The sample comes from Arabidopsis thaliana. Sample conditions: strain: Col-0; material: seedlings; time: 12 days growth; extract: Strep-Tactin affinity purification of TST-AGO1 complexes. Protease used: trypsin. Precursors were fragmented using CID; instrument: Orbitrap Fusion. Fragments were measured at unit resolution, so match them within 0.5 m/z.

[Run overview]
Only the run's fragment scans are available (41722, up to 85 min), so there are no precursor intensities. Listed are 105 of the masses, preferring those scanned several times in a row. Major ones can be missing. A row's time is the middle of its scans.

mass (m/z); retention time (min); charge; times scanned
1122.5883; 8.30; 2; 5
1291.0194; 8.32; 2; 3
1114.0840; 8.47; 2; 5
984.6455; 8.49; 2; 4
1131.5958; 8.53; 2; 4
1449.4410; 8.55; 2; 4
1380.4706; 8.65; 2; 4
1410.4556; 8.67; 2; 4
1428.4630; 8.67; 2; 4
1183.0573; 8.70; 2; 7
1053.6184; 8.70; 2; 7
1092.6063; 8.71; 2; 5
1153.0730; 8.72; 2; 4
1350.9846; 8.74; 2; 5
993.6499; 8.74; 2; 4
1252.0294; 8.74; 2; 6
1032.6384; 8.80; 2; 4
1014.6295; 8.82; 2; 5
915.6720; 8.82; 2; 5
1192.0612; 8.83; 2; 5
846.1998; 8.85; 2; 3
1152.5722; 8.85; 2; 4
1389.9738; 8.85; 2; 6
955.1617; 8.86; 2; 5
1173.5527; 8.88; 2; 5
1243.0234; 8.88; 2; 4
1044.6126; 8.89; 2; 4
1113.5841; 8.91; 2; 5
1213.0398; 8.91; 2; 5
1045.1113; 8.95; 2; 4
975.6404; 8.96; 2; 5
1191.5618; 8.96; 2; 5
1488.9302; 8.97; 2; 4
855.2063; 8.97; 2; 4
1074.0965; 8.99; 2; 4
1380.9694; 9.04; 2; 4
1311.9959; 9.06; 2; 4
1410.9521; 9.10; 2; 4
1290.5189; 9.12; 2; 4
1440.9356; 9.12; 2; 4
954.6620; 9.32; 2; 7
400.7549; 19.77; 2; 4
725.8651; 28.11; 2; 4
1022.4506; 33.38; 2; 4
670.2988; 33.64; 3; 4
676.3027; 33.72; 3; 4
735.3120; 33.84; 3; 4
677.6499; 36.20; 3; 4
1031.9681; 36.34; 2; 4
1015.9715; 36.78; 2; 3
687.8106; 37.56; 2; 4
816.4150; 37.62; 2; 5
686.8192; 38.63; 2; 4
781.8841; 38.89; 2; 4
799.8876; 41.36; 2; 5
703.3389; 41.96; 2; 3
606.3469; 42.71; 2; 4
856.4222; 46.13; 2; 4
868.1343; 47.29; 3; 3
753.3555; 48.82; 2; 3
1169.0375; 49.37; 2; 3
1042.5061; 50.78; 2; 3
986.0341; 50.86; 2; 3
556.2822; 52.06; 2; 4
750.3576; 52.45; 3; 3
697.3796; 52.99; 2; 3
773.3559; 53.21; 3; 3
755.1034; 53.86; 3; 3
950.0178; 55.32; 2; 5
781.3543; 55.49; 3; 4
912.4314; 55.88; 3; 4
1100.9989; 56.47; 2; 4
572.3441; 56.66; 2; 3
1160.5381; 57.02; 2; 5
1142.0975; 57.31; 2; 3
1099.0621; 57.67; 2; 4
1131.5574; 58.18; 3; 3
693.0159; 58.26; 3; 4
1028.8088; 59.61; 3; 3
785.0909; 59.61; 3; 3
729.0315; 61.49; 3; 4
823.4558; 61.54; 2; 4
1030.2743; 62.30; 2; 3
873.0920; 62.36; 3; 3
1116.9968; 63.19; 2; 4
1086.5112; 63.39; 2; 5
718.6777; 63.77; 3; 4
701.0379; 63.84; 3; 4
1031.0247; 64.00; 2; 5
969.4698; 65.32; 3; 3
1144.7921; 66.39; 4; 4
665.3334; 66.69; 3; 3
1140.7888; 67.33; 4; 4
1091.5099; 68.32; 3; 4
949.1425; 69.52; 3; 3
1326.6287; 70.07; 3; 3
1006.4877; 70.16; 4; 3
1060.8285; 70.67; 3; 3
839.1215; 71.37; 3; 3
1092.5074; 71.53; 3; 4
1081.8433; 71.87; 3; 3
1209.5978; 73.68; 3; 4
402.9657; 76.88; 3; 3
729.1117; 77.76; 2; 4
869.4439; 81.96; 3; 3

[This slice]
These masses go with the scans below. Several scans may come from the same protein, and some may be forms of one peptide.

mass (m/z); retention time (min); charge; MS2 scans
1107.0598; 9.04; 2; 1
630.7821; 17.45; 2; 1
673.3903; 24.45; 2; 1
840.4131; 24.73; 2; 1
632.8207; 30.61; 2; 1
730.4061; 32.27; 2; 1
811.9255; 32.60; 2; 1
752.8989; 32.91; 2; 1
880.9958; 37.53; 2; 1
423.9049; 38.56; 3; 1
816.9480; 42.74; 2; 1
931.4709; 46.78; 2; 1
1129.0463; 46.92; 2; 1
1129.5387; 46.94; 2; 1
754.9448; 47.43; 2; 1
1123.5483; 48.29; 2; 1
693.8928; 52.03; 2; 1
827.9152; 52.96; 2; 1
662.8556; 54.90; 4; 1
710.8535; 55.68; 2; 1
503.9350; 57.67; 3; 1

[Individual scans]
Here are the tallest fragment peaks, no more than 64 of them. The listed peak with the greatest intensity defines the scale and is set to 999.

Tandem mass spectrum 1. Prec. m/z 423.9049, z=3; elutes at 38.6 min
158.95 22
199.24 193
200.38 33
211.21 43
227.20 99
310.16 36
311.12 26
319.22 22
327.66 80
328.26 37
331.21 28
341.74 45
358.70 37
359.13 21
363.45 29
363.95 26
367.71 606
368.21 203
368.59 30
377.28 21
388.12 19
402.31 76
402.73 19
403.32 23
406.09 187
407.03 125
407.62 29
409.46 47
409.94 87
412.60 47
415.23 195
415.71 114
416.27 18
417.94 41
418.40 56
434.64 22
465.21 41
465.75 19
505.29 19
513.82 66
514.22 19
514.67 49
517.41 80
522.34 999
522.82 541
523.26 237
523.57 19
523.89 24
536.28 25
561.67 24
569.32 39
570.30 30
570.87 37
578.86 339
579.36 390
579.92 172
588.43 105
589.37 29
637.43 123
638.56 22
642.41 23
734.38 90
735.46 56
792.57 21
Peak annotations: y10++ (522.34); y11++ (578.86); y7++ or b7-H2O++ (368.21); a2 (199.24); y6 (588.43); b2 (227.20); y5 (517.41); y4 (402.31); b6++ (341.74); y6 isotope (589.37); y3 (331.21); b7++ (377.28); y8 (792.57)
What it could be:
1. LLNHGFADAIAK (99%)

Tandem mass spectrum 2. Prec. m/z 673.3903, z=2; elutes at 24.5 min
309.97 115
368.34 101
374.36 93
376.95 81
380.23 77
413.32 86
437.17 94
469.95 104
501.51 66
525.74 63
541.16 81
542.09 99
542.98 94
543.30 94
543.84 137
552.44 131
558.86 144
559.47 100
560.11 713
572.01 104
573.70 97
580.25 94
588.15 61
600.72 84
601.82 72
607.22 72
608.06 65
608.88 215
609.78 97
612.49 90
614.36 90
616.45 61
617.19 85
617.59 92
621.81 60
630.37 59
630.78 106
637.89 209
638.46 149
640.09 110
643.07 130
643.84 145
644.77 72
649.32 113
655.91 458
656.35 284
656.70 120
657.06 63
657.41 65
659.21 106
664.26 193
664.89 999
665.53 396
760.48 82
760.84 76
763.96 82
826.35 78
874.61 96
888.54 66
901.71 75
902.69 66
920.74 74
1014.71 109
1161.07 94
Peak annotations: y5 (560.11); parent-H2O++ (664.26); b10 (1014.71); y6-NH3 (614.36); y7 (760.48); b9 (901.71); y9++ (501.51); y8 (888.54)
What it could be:
1. SVGTLKEADLKGK (99%)

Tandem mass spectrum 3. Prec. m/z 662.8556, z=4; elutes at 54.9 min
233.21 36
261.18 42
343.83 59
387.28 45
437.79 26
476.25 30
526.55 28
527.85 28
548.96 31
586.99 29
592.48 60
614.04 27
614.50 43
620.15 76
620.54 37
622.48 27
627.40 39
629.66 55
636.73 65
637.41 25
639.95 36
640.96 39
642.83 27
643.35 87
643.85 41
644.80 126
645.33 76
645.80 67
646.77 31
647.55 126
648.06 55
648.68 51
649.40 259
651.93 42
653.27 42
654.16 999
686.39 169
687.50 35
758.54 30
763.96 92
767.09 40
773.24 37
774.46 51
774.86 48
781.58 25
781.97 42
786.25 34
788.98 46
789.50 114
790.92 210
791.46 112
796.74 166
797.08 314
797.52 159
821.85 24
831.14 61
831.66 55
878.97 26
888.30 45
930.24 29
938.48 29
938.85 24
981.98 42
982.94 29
Peak annotations: y22+++ (797.08); y22-H2O+++ (790.92); y6 (686.39); y18+++ (644.80); y21+++ (763.96); y15++ (831.14); b2 (261.18); a2 (233.21); y6 isotope (687.50); y4 (476.25); y14++ (781.58)
What it could be:
1. FLVDKDGNVVDRFAPTTSPLSIEK (99%)

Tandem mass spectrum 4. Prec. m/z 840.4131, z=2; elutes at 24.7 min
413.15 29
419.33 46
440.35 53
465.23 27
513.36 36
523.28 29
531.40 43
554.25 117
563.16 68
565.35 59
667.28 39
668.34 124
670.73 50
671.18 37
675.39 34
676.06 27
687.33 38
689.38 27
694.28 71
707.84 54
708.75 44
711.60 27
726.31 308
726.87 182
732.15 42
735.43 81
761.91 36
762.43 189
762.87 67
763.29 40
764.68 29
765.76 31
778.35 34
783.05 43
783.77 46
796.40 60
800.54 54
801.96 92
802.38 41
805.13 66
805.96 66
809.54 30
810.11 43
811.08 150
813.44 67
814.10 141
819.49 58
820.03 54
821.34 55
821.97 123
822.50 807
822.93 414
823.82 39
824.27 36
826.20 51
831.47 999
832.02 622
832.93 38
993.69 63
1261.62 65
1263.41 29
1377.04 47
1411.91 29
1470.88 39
Peak annotations: parent-H2O++ (831.47); y13++ (762.43); b7 (821.34); b3 (419.33); y4 (531.40); y6 (802.38); y5 (687.33); y4-H2O (513.36); y9++ (523.28)
What it could be:
1. RFDSEVSGDREVQR (99%)

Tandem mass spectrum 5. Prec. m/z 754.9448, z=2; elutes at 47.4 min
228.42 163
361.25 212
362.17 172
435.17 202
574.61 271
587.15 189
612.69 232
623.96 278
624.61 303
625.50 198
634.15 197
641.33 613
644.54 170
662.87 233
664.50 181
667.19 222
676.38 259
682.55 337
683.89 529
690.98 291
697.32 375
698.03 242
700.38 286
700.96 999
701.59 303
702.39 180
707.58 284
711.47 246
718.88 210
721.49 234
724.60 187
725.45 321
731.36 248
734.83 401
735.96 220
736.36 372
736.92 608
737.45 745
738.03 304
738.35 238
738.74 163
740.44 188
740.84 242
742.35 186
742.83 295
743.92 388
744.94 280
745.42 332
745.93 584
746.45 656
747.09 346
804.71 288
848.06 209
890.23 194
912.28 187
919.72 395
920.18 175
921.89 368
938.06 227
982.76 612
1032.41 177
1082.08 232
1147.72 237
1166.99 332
Peak annotations: y9 (982.76); parent-H2O++ (745.93); b11 (1166.99); y6 (725.45); y6-H2O (707.58); y13++ (698.03); y5 (612.69); b2 or y2-H2O (228.42)
What it could be:
1. NIAEVGAEIRIPVK (98%)

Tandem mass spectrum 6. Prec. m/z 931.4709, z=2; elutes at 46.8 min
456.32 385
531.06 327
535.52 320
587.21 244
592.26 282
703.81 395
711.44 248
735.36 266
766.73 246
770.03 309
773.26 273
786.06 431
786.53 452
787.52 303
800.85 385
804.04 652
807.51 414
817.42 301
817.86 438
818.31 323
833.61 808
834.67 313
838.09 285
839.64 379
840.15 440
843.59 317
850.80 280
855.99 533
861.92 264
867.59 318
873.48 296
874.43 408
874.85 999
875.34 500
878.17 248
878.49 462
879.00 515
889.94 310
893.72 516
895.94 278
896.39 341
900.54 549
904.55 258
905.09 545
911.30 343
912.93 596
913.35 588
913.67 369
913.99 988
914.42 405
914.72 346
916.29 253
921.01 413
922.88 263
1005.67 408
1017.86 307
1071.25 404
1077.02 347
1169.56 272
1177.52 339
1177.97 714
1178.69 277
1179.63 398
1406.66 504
Peak annotations: y8 (833.61); y17++ (804.04); y15 (1406.66); b9 (786.53); y10 (1005.67); b5 (456.32); y18++ (839.64); y12 (1177.52); y5 (535.52); y8 isotope (834.67); b17++ (766.73)
What it could be:
1. (ac)-AAAAEGGDTAGDAKVGFLAK (85%)

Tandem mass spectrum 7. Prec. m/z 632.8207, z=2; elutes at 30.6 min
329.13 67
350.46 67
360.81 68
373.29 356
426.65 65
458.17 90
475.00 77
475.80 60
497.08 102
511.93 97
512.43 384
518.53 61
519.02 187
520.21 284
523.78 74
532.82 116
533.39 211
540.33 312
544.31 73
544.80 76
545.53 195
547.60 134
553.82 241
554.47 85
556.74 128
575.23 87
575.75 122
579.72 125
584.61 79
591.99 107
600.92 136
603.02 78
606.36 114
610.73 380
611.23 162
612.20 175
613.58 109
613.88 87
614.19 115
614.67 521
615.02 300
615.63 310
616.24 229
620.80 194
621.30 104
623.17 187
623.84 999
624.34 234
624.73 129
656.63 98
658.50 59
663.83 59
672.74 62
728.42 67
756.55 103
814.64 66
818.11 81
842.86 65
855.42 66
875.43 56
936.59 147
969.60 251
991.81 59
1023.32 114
Peak annotations: parent-H2O++ (623.84); y3 (373.29); y4 (520.21); y8 (936.59); y9++ (532.82); b5 (544.31); b7-NH3 (728.42); b3 (329.13); b6 (658.50); b8-NH3 (875.43)
What it could be:
1. SLQQSNSFPTR (98%)

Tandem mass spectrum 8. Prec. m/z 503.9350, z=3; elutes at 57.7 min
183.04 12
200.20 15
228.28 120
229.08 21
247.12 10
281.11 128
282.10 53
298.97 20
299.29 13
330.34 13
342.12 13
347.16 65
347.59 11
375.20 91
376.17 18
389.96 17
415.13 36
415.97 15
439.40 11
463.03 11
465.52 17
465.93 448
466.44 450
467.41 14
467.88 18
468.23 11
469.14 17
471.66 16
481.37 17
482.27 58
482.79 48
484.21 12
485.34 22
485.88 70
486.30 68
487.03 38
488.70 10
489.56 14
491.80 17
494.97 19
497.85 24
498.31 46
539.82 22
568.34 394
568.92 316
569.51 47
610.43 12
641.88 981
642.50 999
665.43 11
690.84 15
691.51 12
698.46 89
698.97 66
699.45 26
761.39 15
Peak annotations: y11++ (641.88); y12+++ (465.93); y10++ (568.34); b3 (228.28); b4 (375.20); y12++ (698.46); y8++ (482.27); y9++ (539.82); b4 isotope (376.17)
What it could be:
1. GGLFGDGIKWNFAK (99%)

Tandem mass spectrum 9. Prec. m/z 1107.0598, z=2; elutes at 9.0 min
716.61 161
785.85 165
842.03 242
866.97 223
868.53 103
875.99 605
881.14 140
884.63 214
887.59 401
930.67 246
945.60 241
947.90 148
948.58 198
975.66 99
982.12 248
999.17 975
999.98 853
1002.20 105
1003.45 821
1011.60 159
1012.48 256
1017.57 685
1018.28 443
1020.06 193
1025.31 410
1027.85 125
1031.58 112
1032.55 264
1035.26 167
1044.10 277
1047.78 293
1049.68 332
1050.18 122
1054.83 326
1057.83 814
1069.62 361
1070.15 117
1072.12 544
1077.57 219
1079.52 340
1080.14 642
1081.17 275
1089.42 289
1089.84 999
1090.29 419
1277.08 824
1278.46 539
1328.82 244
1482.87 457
Peak annotations: -
What it could be: no peptide assigned

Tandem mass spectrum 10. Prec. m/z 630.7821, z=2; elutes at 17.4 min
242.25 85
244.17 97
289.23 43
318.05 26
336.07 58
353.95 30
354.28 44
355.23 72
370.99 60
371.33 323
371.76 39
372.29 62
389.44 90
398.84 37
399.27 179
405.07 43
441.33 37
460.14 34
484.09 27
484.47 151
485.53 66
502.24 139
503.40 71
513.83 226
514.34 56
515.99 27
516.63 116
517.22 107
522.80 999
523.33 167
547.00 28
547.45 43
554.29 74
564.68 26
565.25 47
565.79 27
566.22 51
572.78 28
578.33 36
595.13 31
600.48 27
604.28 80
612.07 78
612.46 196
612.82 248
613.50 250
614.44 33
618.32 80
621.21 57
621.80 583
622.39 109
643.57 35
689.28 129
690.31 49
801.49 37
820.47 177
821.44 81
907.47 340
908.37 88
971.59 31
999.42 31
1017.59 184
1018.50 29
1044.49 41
Peak annotations: y10++ (522.80); parent-H2O++ (621.80); y9 (907.47); y10-H2O++ (513.83); y8 (820.47); y7 (689.28); y2 (244.17); y9 isotope (908.37); y8 isotope (821.44); y6 (618.32); b5-H2O (554.29); y3-H2O (355.23); b3-H2O (336.07); y7 isotope (690.31); b3 (354.28); y10 (1044.49); b4 (441.33); b8 (801.49); y4 (460.14); b10-H2O (999.42)
What it could be:
1. SEHSMAASSEPK (99%)

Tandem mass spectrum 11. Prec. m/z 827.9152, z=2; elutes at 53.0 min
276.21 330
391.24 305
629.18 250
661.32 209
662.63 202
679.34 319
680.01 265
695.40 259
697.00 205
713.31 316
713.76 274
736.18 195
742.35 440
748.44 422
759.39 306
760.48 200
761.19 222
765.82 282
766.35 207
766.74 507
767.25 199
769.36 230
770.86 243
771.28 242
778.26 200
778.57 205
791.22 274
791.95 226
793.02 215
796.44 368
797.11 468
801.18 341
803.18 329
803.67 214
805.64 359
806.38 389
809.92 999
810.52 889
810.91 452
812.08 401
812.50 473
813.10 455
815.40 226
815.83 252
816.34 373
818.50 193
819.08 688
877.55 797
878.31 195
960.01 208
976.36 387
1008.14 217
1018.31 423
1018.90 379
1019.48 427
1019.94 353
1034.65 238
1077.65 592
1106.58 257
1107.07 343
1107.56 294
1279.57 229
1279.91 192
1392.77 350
Peak annotations: y7 (877.55); parent-H2O++ (819.08); y9 (1077.65); y6 (748.44); y8 (976.36); y12 (1392.77); y2 (276.21); b6 (679.34); y3 (391.24); y11 (1279.57); b6-H2O (661.32); b7 or y13++ (778.57); y12++ (697.00)
What it could be:
1. VYLTTTVEEDLDTR (99%)

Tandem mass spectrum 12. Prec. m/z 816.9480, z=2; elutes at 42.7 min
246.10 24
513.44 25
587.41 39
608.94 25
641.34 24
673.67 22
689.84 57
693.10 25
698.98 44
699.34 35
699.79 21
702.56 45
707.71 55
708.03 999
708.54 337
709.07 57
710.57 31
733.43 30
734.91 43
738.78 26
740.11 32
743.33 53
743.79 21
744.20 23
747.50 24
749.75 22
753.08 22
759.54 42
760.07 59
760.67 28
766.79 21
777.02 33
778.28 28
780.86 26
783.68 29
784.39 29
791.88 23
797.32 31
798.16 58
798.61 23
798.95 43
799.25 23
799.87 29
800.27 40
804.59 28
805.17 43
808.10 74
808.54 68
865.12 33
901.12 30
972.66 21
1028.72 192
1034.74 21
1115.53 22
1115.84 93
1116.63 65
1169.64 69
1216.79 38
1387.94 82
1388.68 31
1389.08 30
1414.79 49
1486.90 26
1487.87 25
Peak annotations: y13++ (708.03); y9 (1028.72); y10 (1115.84); b13 (1387.94); parent-H2O++ (808.10); y13 (1414.79); b7 (702.56); b6-H2O (587.41); y11 (1216.79); b14 (1486.90); b14 isotope (1487.87)
What it could be:
1. FAPTTSPLSIEKDVK (99%)

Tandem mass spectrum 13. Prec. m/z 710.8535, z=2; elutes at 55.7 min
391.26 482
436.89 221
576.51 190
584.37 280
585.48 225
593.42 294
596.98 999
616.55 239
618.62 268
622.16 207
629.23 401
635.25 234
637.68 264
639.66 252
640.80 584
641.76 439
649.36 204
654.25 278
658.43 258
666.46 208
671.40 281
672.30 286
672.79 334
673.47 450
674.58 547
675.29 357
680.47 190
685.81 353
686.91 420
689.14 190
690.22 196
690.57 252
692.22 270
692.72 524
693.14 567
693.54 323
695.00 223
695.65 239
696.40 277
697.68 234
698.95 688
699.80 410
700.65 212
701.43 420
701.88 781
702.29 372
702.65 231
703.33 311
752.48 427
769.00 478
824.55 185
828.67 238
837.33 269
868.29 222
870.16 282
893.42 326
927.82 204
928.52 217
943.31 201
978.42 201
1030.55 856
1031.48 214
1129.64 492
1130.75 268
Peak annotations: y8 (1030.55); parent-H2O++ (701.88); y9 (1129.64); b3 (391.26); b5 (593.42); y4 (584.37); b7 (837.33); y9 isotope (1130.75); y8 isotope (1031.48); y7 (943.31)
What it could be:
1. YKVSDIMFFDR (99%)

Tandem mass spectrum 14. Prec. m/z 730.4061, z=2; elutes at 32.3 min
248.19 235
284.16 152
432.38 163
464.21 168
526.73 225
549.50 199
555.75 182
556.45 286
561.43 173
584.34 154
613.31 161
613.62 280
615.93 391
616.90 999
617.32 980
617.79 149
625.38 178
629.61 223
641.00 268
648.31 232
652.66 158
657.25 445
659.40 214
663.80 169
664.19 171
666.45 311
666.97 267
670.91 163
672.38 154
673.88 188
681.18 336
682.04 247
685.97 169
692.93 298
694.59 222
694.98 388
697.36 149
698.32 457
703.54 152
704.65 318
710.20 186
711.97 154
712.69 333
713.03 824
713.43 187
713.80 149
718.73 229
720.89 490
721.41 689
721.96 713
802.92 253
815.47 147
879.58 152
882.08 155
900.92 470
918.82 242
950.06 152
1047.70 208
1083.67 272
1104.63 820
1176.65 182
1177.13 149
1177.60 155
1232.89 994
Peak annotations: y11++ (616.90); y11 (1232.89); y10 (1104.63); parent-H2O++ (721.41); y12++ (681.18); b10 (1083.67); y2 (248.19); y6-NH3 (659.40); y9 (1047.70)
What it could be:
1. VQKGEELSVIETK (99%)

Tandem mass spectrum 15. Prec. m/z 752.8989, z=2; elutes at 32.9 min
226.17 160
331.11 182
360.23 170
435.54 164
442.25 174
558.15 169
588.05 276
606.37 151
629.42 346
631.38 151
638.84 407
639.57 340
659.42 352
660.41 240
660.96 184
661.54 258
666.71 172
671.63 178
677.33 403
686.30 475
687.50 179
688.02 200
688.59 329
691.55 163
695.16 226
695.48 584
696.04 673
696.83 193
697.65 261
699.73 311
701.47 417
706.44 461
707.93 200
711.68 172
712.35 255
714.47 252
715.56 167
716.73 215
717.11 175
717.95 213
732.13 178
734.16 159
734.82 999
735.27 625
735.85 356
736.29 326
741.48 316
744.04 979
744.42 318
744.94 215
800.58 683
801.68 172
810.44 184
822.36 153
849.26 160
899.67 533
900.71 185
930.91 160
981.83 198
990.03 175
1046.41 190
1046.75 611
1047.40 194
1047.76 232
Peak annotations: parent-H2O++ (744.04); y8 (800.58); y10 (1046.75); y13++ (695.48); y9 (899.67); y7 (686.30); y12++ (638.84); y6 (629.42); y11++ (588.05); y9 isotope (900.71); b3 (331.11); b4-NH3 (442.25); y8 isotope (801.68); y3 (360.23); b5 (606.37)
What it could be:
1. DNTKFVNGAVVGQR (99%)

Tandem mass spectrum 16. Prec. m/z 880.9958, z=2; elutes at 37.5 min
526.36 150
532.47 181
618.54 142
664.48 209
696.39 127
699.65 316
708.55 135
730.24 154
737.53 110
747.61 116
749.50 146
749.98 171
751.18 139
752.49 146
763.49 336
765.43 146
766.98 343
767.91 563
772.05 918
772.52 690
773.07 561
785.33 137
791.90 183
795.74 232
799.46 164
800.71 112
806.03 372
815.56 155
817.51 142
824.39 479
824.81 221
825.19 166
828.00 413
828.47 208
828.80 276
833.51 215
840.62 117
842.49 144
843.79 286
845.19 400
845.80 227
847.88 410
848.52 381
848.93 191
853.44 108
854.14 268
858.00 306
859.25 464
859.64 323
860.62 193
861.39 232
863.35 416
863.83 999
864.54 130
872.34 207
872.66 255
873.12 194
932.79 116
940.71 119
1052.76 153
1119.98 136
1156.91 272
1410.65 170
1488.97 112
Peak annotations: y14++ (772.05); y7 (859.64); y10 (1156.91); parent-H2O++ (872.34); y7 isotope (860.62); b8 (815.56); y7-NH3 (842.49)
What it could be:
1. FAPTTSPLSIEKDVKK (90%)

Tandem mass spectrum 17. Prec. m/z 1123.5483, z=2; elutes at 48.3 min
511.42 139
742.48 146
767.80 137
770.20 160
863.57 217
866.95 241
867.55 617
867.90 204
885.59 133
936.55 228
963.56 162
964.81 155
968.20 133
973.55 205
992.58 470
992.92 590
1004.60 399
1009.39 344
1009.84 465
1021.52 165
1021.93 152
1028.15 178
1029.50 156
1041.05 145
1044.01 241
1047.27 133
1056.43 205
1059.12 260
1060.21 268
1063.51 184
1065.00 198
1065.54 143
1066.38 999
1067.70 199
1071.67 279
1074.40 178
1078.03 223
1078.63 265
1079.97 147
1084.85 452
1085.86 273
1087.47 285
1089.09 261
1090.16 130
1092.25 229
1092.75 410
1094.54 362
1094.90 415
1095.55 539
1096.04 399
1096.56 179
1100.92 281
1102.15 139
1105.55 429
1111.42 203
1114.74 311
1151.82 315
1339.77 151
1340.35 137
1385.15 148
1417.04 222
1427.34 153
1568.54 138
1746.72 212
Relative to scan 11, the neutral mass is about 591.27 Da heavier. Shifted by that mass, divided by the ion's charge: scan 11's y2 to 867.55 (y8 here), y6 to 1339.77 (y12 here), y12++ to 992.92 (y18++ here).
Peak annotations: y8 (867.55); y18++ (992.92); y10 (1095.55); b10 (1151.82); parent-H2O++ (1114.74); y10-NH3 (1078.63); y19++ (1074.40); y12 (1339.77); y16++ (885.59)
What it could be:
1. VYLTTTVEEDLDTRGGGYEK (90%)

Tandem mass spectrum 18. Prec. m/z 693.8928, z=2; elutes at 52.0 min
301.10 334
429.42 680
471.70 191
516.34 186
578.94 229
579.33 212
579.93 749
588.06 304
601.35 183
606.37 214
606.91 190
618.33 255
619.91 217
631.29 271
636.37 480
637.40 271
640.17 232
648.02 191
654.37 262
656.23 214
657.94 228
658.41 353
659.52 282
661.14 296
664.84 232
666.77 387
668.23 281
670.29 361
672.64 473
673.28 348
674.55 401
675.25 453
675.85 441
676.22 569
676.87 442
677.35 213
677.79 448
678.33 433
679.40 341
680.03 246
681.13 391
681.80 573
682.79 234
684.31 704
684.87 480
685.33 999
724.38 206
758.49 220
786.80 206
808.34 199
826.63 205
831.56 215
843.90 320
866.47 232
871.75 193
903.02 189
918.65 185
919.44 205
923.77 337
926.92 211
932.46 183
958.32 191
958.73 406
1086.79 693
Peak annotations: parent-H2O++ (685.33); b11 (1086.79); y4 (429.42); b10 (958.73); y3 (301.10); b8 (758.49); b9 (871.75); y5 (516.34)
What it could be:
1. NLLFAAGAISKPAN (50%)

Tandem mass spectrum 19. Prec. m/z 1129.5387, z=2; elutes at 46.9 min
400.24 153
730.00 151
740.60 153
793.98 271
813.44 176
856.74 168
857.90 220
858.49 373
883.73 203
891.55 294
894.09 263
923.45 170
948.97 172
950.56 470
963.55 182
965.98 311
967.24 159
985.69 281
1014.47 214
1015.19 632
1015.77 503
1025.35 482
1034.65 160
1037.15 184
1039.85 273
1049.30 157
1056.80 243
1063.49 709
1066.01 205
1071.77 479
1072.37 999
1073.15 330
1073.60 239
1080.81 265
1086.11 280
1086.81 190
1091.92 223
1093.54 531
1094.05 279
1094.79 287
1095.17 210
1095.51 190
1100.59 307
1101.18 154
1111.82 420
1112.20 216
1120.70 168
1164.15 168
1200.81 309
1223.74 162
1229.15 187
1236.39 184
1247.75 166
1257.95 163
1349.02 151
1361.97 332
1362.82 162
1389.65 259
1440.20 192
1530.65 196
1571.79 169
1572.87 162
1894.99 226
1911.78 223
Peak annotations: -
What it could be: no confident match

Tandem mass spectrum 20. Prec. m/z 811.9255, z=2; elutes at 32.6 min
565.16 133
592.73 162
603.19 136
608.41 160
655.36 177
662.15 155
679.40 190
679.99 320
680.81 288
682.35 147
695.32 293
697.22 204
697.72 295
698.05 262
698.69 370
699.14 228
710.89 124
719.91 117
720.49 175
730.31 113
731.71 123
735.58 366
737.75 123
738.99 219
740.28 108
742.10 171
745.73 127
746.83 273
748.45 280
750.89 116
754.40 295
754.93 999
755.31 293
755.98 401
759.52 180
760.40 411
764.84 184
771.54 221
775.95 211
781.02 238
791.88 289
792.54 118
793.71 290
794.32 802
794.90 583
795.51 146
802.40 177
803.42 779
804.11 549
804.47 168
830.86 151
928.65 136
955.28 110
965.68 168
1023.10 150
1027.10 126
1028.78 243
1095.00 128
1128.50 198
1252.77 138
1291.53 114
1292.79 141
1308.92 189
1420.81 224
Peak annotations: y14++ (754.40); y6 (695.32); b11 (1128.50); y5 (608.41); b7-H2O (682.35); b12 (1291.53)
What it could be:
1. DAKGNDVDLSIYKGK (98%)

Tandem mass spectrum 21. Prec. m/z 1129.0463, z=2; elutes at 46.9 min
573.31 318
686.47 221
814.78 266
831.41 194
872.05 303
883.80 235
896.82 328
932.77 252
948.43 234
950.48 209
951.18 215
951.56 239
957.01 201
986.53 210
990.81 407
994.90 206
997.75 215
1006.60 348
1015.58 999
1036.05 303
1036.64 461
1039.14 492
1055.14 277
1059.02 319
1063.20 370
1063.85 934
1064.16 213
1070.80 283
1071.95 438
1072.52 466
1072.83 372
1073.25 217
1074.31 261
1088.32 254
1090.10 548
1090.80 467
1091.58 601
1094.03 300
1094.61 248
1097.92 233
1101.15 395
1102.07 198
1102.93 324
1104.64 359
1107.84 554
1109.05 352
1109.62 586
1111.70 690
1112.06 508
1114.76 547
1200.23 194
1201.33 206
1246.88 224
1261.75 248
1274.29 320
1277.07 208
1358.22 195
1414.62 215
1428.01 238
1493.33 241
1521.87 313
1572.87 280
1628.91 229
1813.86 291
Peak annotations: y19++ (1071.95); y5 (573.31); y18++ (1036.05); y14++ (814.78); y11 (1246.88); y6 (686.47)
What it could be:
1. DATEVNHEDFNEGIIQVQAK (90%)

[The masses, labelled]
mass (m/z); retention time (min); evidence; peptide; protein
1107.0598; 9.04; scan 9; not assigned; -
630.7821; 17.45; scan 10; SEHSMAASSEPK; GPX6
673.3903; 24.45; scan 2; SVGTLKEADLKGK; PGK3
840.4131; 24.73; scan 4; RFDSEVSGDREVQR; RPT5A (or a close relative)
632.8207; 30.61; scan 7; SLQQSNSFPTR; TOL6
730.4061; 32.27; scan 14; VQKGEELSVIETK; CHLI2
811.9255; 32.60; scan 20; DAKGNDVDLSIYKGK; GPX6
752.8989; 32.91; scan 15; DNTKFVNGAVVGQR; TOC75-3
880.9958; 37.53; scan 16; FAPTTSPLSIEKDVKK; GPX6
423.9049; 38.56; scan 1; LLNHGFADAIAK; TPT
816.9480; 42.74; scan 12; FAPTTSPLSIEKDVK; GPX6
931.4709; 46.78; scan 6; (ac)-AAAAEGGDTAGDAKVGFLAK; TPT
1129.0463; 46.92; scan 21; DATEVNHEDFNEGIIQVQAK; RPT5A (or a close relative)
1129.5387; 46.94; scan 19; not assigned; -
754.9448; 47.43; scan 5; NIAEVGAEIRIPVK; TOC75-3
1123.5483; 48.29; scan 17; VYLTTTVEEDLDTRGGGYEK; F13G24.260
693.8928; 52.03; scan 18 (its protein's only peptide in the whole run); NLLFAAGAISKPAN (uncertain); TAF5, if the peptide is right (rests on one peptide)
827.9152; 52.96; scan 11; VYLTTTVEEDLDTR; F13G24.260
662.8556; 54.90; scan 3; FLVDKDGNVVDRFAPTTSPLSIEK; GPX6
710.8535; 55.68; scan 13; YKVSDIMFFDR; TOC75-3
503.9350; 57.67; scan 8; GGLFGDGIKWNFAK; GPX6

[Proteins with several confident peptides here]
- Scans 1 and 6: 2 peptides of Triose phosphate/phosphate translocator TPT, chloroplastic (TPT, Q9ZSR7). These scans cover residues 83-102 and 305-316 of its 410 residues.
- Scans 3, 8, 10, 12, 16 and 20: 6 peptides of Probable phospholipid hydroperoxide glutathione peroxidase 6, mitochondrial (GPX6, O48646). These scans cover residues 60-71, 80-94 and 185-226 of its 232 residues.
- Scans 4 and 21: 2 peptides of 26S proteasome regulatory subunit 6A homolog A (RPT5A, Q9SEI2). These scans cover residues 280-293 and 396-415 of its 424 residues. Each could also come from a close relative.
- Scans 5, 13 and 15: 3 peptides of Protein TOC75-3, chloroplastic (TOC75-3, Q9STE8). These scans cover residues 170-180, 637-650 and 736-749 of its 818 residues.
- Scans 11 and 17: 2 peptides of Furry (F13G24.260, Q9SD78). These scans cover residues 112-131 of its 131 residues.